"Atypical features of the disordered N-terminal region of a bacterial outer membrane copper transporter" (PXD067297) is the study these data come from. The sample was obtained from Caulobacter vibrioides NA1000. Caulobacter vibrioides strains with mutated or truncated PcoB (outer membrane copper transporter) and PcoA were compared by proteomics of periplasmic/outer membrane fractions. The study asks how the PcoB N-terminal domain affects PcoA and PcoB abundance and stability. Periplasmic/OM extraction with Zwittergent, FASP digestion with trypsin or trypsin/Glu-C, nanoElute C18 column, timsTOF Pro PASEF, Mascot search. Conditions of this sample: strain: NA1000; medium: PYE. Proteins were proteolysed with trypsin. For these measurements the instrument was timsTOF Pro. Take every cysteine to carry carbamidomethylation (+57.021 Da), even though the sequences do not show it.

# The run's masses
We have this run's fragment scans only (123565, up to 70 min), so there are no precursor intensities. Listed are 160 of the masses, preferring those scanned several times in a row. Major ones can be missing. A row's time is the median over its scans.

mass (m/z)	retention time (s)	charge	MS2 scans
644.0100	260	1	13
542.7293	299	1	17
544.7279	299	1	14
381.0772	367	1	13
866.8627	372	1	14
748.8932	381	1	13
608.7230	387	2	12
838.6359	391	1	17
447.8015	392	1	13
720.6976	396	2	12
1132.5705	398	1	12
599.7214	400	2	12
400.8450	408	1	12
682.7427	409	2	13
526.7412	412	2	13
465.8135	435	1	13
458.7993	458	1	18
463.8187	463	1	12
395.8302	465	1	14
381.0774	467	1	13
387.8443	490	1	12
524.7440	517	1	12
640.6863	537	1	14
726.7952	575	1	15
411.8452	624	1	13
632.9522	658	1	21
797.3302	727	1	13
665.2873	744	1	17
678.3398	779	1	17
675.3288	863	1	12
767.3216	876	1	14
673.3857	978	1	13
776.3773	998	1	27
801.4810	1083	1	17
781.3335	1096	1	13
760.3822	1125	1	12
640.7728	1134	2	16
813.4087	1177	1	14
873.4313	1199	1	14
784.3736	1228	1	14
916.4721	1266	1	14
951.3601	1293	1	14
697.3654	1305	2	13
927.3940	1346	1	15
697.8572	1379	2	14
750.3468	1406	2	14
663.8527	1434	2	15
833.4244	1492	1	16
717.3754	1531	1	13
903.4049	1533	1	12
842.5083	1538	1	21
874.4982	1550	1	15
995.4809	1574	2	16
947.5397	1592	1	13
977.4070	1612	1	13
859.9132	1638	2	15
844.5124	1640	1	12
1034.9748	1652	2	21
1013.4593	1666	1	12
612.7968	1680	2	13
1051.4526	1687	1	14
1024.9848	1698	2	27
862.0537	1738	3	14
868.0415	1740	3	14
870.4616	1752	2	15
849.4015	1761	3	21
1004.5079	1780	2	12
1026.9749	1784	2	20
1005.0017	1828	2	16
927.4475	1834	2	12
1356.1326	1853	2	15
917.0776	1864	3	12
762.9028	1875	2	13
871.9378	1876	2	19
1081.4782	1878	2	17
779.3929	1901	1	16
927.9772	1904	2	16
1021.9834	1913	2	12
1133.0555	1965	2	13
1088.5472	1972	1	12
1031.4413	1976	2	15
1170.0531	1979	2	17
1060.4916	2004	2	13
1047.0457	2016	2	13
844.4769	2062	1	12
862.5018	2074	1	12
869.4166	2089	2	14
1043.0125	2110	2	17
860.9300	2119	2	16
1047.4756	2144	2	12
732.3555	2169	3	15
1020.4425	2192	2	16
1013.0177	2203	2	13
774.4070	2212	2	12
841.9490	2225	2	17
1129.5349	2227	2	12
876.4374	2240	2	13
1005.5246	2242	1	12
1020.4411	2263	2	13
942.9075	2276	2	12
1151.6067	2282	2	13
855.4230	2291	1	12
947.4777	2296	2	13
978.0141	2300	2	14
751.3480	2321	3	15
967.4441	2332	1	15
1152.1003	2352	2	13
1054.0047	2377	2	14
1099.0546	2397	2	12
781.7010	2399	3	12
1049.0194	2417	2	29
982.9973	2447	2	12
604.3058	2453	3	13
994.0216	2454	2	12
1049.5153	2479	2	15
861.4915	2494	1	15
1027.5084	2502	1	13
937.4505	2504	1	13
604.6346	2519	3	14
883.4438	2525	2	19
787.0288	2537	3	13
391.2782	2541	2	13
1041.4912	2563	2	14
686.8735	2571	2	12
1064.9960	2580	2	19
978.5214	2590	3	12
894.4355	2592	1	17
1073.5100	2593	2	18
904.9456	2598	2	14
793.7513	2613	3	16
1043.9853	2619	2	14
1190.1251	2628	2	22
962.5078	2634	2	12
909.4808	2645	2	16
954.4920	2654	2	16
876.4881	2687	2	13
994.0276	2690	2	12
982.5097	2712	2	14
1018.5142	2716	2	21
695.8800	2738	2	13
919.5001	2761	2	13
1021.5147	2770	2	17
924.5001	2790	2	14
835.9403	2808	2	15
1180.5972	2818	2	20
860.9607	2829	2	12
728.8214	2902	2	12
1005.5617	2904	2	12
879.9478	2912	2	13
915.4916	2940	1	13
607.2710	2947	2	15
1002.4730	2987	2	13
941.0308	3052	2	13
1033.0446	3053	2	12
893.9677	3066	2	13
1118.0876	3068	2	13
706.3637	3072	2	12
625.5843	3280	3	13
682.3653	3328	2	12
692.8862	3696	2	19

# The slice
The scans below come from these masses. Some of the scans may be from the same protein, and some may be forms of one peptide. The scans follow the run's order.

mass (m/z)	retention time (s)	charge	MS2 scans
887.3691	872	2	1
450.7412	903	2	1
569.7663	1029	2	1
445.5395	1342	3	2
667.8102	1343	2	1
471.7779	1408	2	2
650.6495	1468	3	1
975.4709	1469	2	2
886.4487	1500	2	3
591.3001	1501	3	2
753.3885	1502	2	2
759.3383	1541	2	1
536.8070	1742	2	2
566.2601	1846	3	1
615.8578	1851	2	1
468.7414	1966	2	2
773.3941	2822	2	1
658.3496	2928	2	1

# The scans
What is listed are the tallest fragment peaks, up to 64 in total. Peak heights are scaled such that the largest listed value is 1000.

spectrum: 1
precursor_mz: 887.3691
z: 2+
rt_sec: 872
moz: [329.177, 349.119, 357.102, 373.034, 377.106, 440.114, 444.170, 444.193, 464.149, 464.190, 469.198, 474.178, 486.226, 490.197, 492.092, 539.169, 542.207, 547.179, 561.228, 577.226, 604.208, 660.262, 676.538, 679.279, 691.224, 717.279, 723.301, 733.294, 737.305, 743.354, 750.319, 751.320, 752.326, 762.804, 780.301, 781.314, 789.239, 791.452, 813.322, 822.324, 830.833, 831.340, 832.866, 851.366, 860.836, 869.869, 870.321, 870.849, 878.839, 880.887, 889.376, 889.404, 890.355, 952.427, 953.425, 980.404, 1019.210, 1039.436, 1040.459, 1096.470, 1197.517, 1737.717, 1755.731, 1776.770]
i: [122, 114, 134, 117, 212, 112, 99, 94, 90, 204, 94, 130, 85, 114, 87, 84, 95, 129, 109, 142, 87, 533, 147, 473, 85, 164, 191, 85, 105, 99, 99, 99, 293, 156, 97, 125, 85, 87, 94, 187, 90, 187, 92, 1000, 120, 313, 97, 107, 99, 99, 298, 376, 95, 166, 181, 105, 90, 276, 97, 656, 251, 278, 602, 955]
Putative peptide: ITDCSTGSTTANTCER (confident)
Protein: Lipoprotein (CCNA_00169, A0A0H3C5B8)
Fragment matches: 851.37 is y7, 1096.47 is y10, 660.26 is b6-H2O, 679.28 is y5, 1039.44 is y9, 1197.52 is y11, 464.19 is y3, 822.32 is b8, 953.43 is y8 isotope, 952.43 is y8, 717.28 is b7-H2O, 577.23 is b5, 349.12 is int. CST, 490.20 is b4, 750.32 is y6, 780.30 is y14++, 830.83 is y15++, 733.29 is y6-NH3

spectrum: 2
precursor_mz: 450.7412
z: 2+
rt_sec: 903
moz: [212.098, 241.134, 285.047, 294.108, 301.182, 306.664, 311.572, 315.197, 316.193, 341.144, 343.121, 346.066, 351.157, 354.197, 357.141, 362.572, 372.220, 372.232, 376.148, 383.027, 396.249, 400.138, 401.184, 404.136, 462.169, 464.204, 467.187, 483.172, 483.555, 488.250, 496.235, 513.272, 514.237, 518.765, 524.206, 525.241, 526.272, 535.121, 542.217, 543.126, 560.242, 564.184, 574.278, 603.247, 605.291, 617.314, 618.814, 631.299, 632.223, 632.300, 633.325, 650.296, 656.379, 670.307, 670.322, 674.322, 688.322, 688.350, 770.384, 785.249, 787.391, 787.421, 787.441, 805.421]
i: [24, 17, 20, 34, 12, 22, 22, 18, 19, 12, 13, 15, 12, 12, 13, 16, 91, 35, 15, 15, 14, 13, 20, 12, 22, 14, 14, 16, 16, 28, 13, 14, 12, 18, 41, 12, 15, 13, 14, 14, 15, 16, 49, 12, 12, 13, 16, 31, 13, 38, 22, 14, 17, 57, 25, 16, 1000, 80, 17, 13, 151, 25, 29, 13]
Putative peptide: LVGGSDGPAK (confident)
Protein: Homoserine dehydrogenase (CCNA_01447, A0A0H3C7Y3)
Fragment matches: 688.32 is y8, 787.39 is y9, 372.22 is y4, 670.31 is y8-H2O, 574.28 is y6, 631.30 is y7, 315.20 is y3, 341.14 is int. DGPA

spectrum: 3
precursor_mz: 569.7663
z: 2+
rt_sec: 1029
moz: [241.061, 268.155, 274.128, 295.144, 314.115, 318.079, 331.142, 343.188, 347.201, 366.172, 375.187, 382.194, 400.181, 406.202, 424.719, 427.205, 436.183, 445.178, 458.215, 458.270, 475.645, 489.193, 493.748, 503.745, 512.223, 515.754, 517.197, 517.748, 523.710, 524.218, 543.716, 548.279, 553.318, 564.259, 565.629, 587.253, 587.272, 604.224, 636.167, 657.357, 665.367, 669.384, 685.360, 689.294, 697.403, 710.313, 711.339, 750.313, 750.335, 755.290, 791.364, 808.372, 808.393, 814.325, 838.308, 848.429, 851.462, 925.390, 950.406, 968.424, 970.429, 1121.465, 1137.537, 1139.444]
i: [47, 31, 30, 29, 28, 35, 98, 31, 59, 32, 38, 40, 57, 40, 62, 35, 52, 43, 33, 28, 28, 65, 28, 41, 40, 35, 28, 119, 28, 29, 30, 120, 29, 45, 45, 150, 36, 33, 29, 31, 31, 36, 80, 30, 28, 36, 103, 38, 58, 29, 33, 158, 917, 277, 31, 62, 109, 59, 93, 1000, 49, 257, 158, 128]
Putative peptide: AVCPYSNATR (confident)
Protein: Organic hydroperoxide resistance protein (CCNA_00963, A0A0H3C6V9)
Fragment matches: 968.42 is y8, 808.39 is y7, 548.28 is y5, 711.34 is y6, 331.14 is b3, 950.41 is y8-H2O, 347.20 is y3, 436.18 is int. YSNA, 791.36 is y7-NH3

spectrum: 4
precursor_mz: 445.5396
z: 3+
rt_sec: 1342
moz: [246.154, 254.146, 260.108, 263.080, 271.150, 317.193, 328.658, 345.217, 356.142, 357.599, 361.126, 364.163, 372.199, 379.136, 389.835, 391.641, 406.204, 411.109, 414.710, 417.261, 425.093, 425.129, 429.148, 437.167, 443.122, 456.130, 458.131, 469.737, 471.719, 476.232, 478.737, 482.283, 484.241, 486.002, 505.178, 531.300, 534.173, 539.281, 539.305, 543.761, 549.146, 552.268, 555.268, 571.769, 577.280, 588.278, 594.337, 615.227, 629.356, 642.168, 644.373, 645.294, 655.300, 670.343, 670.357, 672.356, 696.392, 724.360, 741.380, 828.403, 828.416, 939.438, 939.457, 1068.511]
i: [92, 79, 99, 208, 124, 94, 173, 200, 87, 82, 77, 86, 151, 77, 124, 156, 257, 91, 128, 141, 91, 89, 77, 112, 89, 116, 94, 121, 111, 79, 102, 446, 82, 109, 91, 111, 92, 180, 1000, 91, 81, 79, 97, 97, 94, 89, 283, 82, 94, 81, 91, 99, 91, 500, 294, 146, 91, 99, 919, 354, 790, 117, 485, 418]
Putative peptide: ACFQSAMGHVAR (confident)
Protein: Organic hydroperoxide resistance protein (CCNA_00963, A0A0H3C6V9)
Fragment matches: 539.31 is y5, 741.38 is y7, 828.42 is y8, 670.34 is y6, 482.28 is y4, 406.20 is y8-NH3++, 414.71 is y8++, 469.74 is y9-H2O++, 939.44 is y9-NH3, 478.74 is y9++, 260.11 is int. AMG, 724.36 is y7-NH3, 246.15 is y2, 543.76 is y10-NH3++, 552.27 is y10++, 361.13 is b3-H2O

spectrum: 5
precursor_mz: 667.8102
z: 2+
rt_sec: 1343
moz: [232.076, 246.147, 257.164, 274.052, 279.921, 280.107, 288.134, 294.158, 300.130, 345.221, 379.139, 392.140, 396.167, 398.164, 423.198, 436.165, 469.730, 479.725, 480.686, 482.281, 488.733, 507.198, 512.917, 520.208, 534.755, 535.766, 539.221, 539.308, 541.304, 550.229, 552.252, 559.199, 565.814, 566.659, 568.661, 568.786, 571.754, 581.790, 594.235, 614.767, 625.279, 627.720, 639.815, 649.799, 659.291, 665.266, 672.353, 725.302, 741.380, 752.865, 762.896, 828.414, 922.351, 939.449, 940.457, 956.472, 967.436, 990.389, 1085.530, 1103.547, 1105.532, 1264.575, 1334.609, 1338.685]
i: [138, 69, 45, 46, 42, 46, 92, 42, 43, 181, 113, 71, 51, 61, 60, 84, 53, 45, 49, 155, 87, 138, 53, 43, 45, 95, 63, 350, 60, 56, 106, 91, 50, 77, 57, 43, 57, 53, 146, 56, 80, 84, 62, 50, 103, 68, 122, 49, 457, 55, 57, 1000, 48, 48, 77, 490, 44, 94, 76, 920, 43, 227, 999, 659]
The same neutral mass as scan 4, in a different charge state and at about the same time. Recurring here: that scan's y4, y5, y7 and y8.
Putative peptide: ACFQSAMGHVAR (confident)
Protein: Organic hydroperoxide resistance protein (CCNA_00963, A0A0H3C6V9)
Fragment matches: 828.41 is y8, 1334.61 is parent, 1103.55 is y10, 956.47 is y9, 741.38 is y7, 539.31 is y5, 345.22 is y3, 482.28 is y4, 594.24 is b5, 232.08 is b2, 507.20 is b4, 379.14 is b3, 659.29 is parent-NH3++, 990.39 is b9, 436.17 is int. CFQ, 1085.53 is y10-H2O, 665.27 is b6, 571.75 is b11-H2O++, 469.73 is y9-H2O++, 939.45 is y9-NH3, 294.16 is int. GHV

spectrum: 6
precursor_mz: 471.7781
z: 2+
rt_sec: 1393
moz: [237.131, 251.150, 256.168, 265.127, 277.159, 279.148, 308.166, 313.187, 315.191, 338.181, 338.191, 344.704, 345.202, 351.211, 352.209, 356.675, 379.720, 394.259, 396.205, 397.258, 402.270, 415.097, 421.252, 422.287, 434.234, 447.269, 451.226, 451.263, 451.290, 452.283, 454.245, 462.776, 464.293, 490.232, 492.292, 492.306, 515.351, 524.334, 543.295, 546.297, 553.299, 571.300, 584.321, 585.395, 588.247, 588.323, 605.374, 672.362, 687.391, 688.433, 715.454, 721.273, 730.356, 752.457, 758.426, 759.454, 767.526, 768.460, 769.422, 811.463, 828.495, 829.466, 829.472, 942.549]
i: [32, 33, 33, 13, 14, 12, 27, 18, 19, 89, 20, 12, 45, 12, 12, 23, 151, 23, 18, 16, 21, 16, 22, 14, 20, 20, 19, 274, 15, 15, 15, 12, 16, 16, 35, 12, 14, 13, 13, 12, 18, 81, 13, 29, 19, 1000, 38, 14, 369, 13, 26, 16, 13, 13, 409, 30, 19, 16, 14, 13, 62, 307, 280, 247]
Putative peptide: LAAVHIYR (confident)
Protein: 3-demethoxyubiquinol 3-hydroxylase (coq7, A0A0H3C8N7)
Fragment matches: 588.32 is y4, 758.43 is y6, 687.39 is y5, 829.47 is y7, 451.26 is y3, 942.55 is parent, 379.72 is y6++, 338.18 is y2, 571.30 is y4-NH3, 605.37 is b6, 492.29 is b5, 256.17 is b3, 251.15 is int. HI, 237.13 is int. VH, 421.25 is int. AVHI, 434.23 is y3-NH3, 464.29 is a5, 462.78 is parent-H2O++

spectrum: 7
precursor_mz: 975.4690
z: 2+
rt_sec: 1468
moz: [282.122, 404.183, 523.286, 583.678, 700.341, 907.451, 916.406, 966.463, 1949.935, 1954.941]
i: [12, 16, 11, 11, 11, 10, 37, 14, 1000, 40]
Putative peptide: HGSGVYVTDAPRPEAPAPE (tentative)
Protein: GntR-family transcriptional regulator (CCNA_01037, A0A0H3C702), if the peptide is right
Fragment matches: 1949.94 is parent, 916.41 is b9, 966.46 is parent-H2O++, 282.12 is b3, 700.34 is b7

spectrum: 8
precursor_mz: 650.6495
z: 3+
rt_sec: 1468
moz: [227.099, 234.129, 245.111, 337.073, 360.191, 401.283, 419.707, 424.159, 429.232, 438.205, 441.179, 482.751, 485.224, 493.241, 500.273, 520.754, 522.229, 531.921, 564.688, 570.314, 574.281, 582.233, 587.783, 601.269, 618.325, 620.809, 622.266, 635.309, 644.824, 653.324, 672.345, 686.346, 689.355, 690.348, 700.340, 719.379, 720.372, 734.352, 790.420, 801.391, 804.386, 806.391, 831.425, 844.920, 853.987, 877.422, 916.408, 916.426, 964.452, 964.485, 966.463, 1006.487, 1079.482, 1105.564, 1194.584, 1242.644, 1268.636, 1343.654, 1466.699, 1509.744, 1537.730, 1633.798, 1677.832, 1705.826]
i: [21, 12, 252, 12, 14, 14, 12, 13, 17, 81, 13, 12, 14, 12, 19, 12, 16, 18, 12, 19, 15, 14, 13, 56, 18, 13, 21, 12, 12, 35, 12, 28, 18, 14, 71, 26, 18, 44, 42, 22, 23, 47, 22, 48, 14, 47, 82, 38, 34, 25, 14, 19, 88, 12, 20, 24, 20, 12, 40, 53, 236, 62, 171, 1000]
Putative peptide: HGSGVYVTDAPRPEAPAPE (confident)
Protein: GntR-family transcriptional regulator (CCNA_01037, A0A0H3C702)
Fragment matches: 1705.83 is b17, 245.11 is y2, 1537.73 is b15, 1677.83 is a17, 916.41 is b9, 438.21 is b5, 700.34 is b7, 601.27 is b6, 1509.74 is a15, 844.92 is b17-NH3++, 806.39 is y15++, 1466.70 is b14, 801.39 is b8, 227.10 is y2-H2O, 485.22 is b10-H2O++, 620.81 is b12++, 672.35 is a7

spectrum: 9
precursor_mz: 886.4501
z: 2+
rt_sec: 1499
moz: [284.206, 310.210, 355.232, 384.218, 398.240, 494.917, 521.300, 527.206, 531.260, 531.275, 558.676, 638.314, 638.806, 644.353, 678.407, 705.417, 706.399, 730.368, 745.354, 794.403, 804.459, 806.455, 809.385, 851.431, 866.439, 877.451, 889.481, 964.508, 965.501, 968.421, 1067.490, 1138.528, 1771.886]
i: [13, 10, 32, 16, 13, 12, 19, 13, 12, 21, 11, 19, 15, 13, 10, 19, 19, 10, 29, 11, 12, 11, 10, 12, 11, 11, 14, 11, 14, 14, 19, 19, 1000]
Putative peptide: ALVAAAHAVCPYSNATR (fairly confident)
Protein: Organic hydroperoxide resistance protein (CCNA_00963, A0A0H3C6V9)
Fragment matches: 1771.89 is parent, 355.23 is b4, 531.28 is b11++, 705.42 is b8, 1067.49 is y9, 1138.53 is y10, 968.42 is y8, 804.46 is b9, 531.26 is y5-NH3, 794.40 is y15++, 964.51 is b10, 877.45 is parent-H2O++

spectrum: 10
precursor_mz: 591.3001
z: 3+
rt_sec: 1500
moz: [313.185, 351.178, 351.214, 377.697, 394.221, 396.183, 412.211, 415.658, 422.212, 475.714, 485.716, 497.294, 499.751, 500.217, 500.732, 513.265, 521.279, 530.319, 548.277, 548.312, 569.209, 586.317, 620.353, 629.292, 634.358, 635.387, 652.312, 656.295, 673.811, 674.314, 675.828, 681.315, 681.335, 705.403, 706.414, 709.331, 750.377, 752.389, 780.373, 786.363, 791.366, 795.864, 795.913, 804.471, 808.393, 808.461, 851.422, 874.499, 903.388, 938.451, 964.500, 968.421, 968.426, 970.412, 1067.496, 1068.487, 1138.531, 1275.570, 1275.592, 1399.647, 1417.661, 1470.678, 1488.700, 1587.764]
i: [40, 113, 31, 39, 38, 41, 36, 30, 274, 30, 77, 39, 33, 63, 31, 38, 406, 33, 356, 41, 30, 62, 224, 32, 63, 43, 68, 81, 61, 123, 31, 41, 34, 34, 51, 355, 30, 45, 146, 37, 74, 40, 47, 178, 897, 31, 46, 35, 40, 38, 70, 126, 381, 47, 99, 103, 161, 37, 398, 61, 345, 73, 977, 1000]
Same neutral mass as scan 9, at another charge and at about the same time. The peaks in common include that scan's b8, b9, b10, y8, y9 and y10.
Putative peptide: ALVAAAHAVCPYSNATR (confident)
Protein: Organic hydroperoxide resistance protein (CCNA_00963, A0A0H3C6V9)
Fragment matches: 1587.76 is y15, 1488.70 is y14, 808.39 is y7, 1275.59 is y11, 968.43 is y8, 548.28 is y5, 709.33 is y13++, 1417.66 is y13, 804.47 is b9, 1138.53 is y10, 351.18 is int. AAAH, 1067.50 is y9, 791.37 is y7-NH3, 1470.68 is y14-H2O, 964.50 is b10, 673.81 is y12++, 1399.65 is y13-H2O, 396.18 is y7-NH3++, 313.19 is int. VAAA, 705.40 is b8, 629.29 is y11-H2O++, 475.71 is y8-H2O++

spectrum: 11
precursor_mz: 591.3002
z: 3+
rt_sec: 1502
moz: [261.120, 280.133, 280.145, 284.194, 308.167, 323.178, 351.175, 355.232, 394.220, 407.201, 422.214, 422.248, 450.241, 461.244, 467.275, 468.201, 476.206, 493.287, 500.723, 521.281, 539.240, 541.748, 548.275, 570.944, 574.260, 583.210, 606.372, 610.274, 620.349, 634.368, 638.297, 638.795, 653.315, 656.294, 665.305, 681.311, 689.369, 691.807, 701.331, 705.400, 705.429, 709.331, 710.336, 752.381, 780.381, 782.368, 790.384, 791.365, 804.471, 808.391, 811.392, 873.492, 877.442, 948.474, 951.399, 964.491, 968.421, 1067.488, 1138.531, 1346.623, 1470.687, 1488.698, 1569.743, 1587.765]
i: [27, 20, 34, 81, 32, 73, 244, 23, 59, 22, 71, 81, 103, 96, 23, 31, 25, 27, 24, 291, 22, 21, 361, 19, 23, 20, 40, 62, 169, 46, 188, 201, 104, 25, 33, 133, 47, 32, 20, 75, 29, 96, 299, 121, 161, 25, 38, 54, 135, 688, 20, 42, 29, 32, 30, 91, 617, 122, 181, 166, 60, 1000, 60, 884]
The same precursor as scan 10 and at about the same time. Recurring here: that scan's y5, y7, y8, y9, y10, y13++, y14 and y15.
Putative peptide: ALVAAAHAVCPYSNATR (confident)
Protein: Organic hydroperoxide resistance protein (CCNA_00963, A0A0H3C6V9)
Fragment matches: 1488.70 is y14, 1587.77 is y15, 808.39 is y7, 968.42 is y8, 548.28 is y5, 351.18 is int. AAAH, 638.80 is y11++ isotope, 638.30 is y11++, 1138.53 is y10, 1346.62 is y12, 804.47 is b9, 1067.49 is y9, 709.33 is y13++, 461.24 is y4, 964.49 is b10, 284.19 is b3, 705.40 is b8, 1470.69 is y14-H2O, 1569.74 is y15-H2O, 791.37 is y7-NH3, 634.37 is b7, 606.37 is a7, 790.38 is y7-H2O, 665.31 is y12-NH3++, 468.20 is int. HAVC, 951.40 is y8-NH3, 261.12 is int. PY, 476.21 is y8-NH3++, 355.23 is b4

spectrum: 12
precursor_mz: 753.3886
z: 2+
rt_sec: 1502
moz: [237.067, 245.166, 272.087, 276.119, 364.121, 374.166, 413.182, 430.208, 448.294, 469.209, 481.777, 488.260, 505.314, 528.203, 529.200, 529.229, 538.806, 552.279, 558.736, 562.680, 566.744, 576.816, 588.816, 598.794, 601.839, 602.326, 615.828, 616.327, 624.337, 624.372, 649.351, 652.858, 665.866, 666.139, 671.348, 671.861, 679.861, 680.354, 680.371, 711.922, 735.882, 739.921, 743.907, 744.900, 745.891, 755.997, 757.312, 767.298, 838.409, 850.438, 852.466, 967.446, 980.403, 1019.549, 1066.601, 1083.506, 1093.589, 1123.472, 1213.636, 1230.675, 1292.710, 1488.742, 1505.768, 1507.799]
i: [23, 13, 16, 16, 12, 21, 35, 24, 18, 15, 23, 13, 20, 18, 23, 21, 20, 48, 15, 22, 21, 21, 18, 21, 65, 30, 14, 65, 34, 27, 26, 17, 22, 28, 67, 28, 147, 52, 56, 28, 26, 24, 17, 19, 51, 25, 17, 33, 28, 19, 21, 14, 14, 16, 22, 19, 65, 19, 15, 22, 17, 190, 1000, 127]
Putative peptide: QVGVRPLIDDHQE (doubtful)
Protein: GntR-family transcriptional regulator (CCNA_01037, A0A0H3C702), if the peptide is right
Fragment matches: 1505.77 is parent, 679.86 is b12++, 671.35 is b12-NH3++, 1093.59 is b10, 680.35 is y12-H2O++, 413.18 is y3, 1230.68 is b11, 528.20 is y4, 276.12 is y2, 1213.64 is b11-NH3, 615.83 is b11++

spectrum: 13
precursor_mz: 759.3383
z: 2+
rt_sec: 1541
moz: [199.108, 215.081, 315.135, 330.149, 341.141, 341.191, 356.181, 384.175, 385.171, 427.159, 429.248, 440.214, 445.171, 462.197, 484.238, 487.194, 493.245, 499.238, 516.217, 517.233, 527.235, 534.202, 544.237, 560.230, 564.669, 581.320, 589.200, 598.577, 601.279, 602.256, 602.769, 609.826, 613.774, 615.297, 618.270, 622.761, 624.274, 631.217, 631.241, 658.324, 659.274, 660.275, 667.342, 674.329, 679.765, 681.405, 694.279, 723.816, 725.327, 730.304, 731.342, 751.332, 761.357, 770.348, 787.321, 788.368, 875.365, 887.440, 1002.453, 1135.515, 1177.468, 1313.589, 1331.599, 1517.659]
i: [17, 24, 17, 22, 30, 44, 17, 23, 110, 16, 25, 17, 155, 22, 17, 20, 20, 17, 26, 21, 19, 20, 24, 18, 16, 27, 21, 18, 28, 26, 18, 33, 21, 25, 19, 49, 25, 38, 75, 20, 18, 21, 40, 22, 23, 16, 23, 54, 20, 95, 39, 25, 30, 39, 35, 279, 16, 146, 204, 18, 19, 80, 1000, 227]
Putative peptide: ADPTMDVGGFDAGHK (confident)
Protein: Homoserine dehydrogenase (CCNA_01447, A0A0H3C7Y3)
Fragment matches: 1331.60 is y13, 788.37 is y8, 1517.66 is parent, 1002.45 is y10, 445.17 is int. DPTM, 887.44 is y9, 385.17 is b4, 730.30 is b7, 1313.59 is y13-H2O, 631.24 is b6, 723.82 is y14++, 341.19 is y3, 731.34 is y7, 770.35 is y8-H2O, 787.32 is b8, 516.22 is b5, 544.24 is int. PTMDV, 674.33 is y6, 330.15 is int. PTM, 1177.47 is b12, 199.11 is int. PT

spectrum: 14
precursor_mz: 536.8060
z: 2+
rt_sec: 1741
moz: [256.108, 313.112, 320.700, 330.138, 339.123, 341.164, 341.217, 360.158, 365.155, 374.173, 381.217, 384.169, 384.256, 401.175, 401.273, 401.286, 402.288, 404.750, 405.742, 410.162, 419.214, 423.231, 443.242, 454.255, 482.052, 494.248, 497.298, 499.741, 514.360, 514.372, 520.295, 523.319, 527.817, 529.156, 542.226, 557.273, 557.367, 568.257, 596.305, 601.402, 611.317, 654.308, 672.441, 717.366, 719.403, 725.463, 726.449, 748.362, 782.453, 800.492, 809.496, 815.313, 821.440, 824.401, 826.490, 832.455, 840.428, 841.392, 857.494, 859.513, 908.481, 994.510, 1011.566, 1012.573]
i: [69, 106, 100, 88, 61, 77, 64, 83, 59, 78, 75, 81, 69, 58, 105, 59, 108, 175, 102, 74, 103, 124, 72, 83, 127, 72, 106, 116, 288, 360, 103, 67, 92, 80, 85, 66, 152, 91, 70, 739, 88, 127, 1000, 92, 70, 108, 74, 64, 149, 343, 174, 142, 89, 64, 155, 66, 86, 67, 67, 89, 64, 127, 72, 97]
Putative peptide: ASNQASLLLR (confident)
Protein: Lipoprotein (CCNA_00169, A0A0H3C5B8)
Fragment matches: 672.44 is y6, 601.40 is y5, 514.37 is y4, 800.49 is y7, 654.31 is b7-H2O, 330.14 is int. SNQ, 542.23 is b6-NH3, 384.26 is y3-NH3, 401.29 is y3, 401.18 is b4

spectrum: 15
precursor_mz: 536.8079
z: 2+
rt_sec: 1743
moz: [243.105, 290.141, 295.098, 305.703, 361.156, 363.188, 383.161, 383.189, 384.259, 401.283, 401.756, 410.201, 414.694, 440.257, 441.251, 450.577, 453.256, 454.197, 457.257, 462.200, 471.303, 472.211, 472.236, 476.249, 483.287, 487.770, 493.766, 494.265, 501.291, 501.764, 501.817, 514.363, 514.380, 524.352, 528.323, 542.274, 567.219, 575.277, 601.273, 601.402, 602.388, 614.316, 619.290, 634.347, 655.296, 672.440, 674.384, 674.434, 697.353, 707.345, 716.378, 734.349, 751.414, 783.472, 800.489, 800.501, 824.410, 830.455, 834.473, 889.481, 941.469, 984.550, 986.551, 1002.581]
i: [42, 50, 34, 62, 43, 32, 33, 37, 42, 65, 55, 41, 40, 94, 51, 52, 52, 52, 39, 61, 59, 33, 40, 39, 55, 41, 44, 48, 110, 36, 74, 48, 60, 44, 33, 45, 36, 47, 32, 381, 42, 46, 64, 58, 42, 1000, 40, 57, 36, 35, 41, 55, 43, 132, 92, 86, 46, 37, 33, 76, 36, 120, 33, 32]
Same precursor as scan 14 and at about the same time. Recurring here: that scan's y3, y4, y5, y6 and y7.
Putative peptide: ASNQASLLLR (confident)
Protein: Lipoprotein (CCNA_00169, A0A0H3C5B8)
Fragment matches: 672.44 is y6, 601.40 is y5, 783.47 is y7-NH3, 984.55 is y9-NH3, 501.29 is y9++, 800.50 is y7, 401.28 is y3, 454.20 is b5-H2O, 514.36 is y4, 384.26 is y3-NH3, 655.30 is b7-NH3, 472.21 is b5, 383.16 is b4-H2O

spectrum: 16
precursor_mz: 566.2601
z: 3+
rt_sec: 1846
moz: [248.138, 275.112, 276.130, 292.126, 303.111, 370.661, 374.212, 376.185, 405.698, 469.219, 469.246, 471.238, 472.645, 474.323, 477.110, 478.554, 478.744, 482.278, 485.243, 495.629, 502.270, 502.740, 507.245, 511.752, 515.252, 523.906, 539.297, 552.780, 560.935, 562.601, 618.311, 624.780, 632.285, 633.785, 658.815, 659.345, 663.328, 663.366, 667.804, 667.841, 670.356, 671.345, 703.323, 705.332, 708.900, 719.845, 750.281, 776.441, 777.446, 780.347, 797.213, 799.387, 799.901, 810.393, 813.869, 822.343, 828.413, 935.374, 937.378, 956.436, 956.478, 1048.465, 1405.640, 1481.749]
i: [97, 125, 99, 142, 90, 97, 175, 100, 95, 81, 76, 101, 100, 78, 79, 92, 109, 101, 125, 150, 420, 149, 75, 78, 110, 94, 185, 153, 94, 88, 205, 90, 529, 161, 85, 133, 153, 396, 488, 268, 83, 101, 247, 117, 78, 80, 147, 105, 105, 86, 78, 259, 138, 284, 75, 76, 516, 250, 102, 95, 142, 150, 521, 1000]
Relative to scan 5, this peptide measures about 362.15 Da heavier. Recurring here: that scan's y4, y5, y8 and y9.
Putative peptide: AGYAACFQSAMGHVAR (confident)
Protein: Organic hydroperoxide resistance protein (CCNA_00963, A0A0H3C6V9)
Fragment matches: 632.29 is y11++, 1405.64 is y13, 828.41 is y8, 667.80 is y12++, 810.39 is y8-H2O, 703.32 is y13++, 539.30 is y5, 292.13 is b3, 956.48 is y9, 478.74 is y9++, 482.28 is y4, 405.70 is y8-H2O++, 303.11 is int. AAC, 658.82 is y12-H2O++, 670.36 is y6, 469.22 is y13+++

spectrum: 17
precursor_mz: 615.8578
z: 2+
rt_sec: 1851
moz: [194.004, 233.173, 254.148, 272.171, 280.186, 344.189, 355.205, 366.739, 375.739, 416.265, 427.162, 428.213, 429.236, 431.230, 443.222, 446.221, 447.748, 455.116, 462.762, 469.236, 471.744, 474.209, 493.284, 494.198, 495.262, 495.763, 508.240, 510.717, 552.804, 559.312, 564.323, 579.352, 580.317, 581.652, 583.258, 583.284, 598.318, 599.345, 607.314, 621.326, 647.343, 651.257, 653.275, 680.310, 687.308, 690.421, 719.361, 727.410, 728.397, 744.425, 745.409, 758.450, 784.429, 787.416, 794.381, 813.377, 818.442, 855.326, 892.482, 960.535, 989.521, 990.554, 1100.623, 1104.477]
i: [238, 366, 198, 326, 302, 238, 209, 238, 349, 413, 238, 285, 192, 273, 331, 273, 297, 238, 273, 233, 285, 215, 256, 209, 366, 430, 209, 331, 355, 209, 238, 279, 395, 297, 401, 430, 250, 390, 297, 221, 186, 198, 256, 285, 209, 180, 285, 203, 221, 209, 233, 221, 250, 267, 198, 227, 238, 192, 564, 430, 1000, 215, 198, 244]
Putative peptide: LKPFVSIDPSK (confident)
Protein: Homoserine dehydrogenase (CCNA_01447, A0A0H3C7Y3)
Fragment matches: 989.52 is y9, 892.48 is y8, 495.76 is y9++ isotope, 495.26 is y9++, 428.21 is y4-H2O, 446.22 is y4, 745.41 is y7, 728.40 is y7-NH3, 559.31 is y5, 727.41 is y7-H2O

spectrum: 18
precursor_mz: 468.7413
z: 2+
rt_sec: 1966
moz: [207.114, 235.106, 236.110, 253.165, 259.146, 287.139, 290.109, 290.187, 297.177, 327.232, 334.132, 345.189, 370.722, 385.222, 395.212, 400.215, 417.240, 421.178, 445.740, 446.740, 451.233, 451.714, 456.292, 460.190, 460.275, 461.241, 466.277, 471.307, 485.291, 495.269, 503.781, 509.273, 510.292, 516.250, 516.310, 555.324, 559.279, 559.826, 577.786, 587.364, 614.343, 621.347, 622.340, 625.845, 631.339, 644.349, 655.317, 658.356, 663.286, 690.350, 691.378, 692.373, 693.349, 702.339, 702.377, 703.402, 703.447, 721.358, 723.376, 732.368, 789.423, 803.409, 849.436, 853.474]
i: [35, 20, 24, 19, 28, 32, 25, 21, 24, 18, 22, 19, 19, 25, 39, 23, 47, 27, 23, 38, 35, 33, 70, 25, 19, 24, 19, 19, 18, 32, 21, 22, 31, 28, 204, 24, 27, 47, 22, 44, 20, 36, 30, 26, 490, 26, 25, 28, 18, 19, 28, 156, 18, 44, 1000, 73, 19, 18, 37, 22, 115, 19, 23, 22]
Putative peptide: SFADVLRE (confident)
Protein: Homoserine dehydrogenase (CCNA_01447, A0A0H3C7Y3)
Fragment matches: 702.38 is y6, 631.34 is y5, 516.31 is y4, 789.42 is b7, 417.24 is y3, 395.21 is b7++, 207.11 is a2, 287.14 is y2-NH3, 421.18 is b4, 849.44 is y7, 400.22 is y3-NH3, 235.11 is b2

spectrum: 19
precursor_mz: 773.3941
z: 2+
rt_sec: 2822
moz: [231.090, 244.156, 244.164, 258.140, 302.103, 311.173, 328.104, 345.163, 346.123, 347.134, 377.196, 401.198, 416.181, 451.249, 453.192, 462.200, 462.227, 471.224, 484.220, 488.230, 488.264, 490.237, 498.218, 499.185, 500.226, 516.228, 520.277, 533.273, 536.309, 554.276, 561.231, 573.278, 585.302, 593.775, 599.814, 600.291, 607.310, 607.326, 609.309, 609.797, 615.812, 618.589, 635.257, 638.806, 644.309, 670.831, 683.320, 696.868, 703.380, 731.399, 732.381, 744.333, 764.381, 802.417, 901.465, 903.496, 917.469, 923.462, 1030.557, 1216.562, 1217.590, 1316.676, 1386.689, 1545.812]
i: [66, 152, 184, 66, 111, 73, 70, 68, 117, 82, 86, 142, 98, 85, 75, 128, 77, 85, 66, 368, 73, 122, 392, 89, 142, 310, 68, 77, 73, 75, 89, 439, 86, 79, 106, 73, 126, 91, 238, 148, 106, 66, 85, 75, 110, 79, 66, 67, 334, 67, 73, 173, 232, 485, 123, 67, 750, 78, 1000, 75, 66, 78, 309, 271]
Putative peptide: TEDGLLDVQLSMPK (fairly confident)
Protein: Organic hydroperoxide resistance protein (CCNA_00963, A0A0H3C6V9)
Fragment matches: 1030.56 is y9, 917.47 is y8, 498.22 is b5-H2O, 488.23 is a5, 703.38 is y6, 516.23 is b5, 764.38 is parent-H2O++, 244.16 is y2, 744.33 is b7, 346.12 is b3

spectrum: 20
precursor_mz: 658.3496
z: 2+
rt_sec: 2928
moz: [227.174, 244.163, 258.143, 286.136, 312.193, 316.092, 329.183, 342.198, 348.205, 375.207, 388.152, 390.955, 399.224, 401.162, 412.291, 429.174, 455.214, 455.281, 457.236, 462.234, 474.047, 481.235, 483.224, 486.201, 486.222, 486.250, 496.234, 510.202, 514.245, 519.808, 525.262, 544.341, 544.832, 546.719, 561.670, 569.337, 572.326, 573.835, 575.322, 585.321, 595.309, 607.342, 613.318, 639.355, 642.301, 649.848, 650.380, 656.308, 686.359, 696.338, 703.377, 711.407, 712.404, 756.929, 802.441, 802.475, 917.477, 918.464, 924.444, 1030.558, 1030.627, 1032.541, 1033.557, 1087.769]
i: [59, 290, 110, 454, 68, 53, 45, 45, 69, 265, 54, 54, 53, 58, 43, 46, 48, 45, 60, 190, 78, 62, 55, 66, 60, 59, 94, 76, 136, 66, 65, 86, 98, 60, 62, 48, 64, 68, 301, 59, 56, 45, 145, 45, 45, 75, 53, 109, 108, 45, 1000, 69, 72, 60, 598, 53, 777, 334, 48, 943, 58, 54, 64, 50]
Relative to scan 19, the neutral mass is about 230.09 Da lighter. Shared peaks include scan 19's y2, y6, y8 and y9. Moved by the same mass: that scan's b5 to 286.14 (b3 here), b7 to 514.25 (b5 here).
Putative peptide: DGLLDVQLSMPK (confident)
Protein: Organic hydroperoxide resistance protein (CCNA_00963, A0A0H3C6V9)
Fragment matches: 703.38 is y6, 1030.56 is y9, 917.48 is y8, 802.44 is y7, 286.14 is b3, 575.32 is y5, 244.16 is y2, 375.21 is y3, 462.23 is y4, 613.32 is b6, 514.25 is b5, 258.14 is a3, 686.36 is y6-NH3, 496.23 is b5-H2O, 649.85 is parent-NH3++, 572.33 is y10++, 227.17 is int. LL, 585.32 is a6, 595.31 is b6-H2O, 399.22 is b4, 329.18 is int. QLS

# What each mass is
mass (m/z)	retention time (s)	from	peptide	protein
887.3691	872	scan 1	ITDCSTGSTTANTCER	Lipoprotein (A0A0H3C5B8)
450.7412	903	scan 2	LVGGSDGPAK	Homoserine dehydrogenase (A0A0H3C7Y3)
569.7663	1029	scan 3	AVCPYSNATR	Organic hydroperoxide resistance protein (A0A0H3C6V9)
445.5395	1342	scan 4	ACFQSAMGHVAR	Organic hydroperoxide resistance protein (A0A0H3C6V9)
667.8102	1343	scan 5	ACFQSAMGHVAR	Organic hydroperoxide resistance protein (A0A0H3C6V9)
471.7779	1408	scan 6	LAAVHIYR	coq7
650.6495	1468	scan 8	HGSGVYVTDAPRPEAPAPE	GntR-family transcriptional regulator (A0A0H3C702)
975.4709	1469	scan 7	HGSGVYVTDAPRPEAPAPE (uncertain)	GntR-family transcriptional regulator (A0A0H3C702), if the peptide is right
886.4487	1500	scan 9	ALVAAAHAVCPYSNATR	Organic hydroperoxide resistance protein (A0A0H3C6V9)
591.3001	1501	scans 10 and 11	ALVAAAHAVCPYSNATR	Organic hydroperoxide resistance protein (A0A0H3C6V9)
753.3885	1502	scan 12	QVGVRPLIDDHQE (only a guess)	GntR-family transcriptional regulator (A0A0H3C702), if the peptide is right
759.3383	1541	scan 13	ADPTMDVGGFDAGHK	Homoserine dehydrogenase (A0A0H3C7Y3)
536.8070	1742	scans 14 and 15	ASNQASLLLR	Lipoprotein (A0A0H3C5B8)
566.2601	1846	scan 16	AGYAACFQSAMGHVAR	Organic hydroperoxide resistance protein (A0A0H3C6V9)
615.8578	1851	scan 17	LKPFVSIDPSK	Homoserine dehydrogenase (A0A0H3C7Y3)
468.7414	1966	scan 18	SFADVLRE	Homoserine dehydrogenase (A0A0H3C7Y3)
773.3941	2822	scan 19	TEDGLLDVQLSMPK	Organic hydroperoxide resistance protein (A0A0H3C6V9)
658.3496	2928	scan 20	DGLLDVQLSMPK	Organic hydroperoxide resistance protein (A0A0H3C6V9)

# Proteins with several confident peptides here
- Scans 1, 14 and 15: 2 peptides of Lipoprotein (CCNA_00169, A0A0H3C5B8). These scans cover residues 196-211 and 361-370 of its 512 residues.
- Scans 2, 13, 17 and 18: 4 peptides of Homoserine dehydrogenase (CCNA_01447, A0A0H3C7Y3). These scans cover residues 79-88, 176-183, 192-206 and 334-344 of its 429 residues.
- Scans 3, 4, 5, 9, 10, 11, 16, 19 and 20: 6 peptides of Organic hydroperoxide resistance protein (CCNA_00963, A0A0H3C6V9). These scans cover residues 21-34, 51-66 and 110-126 of its 138 residues.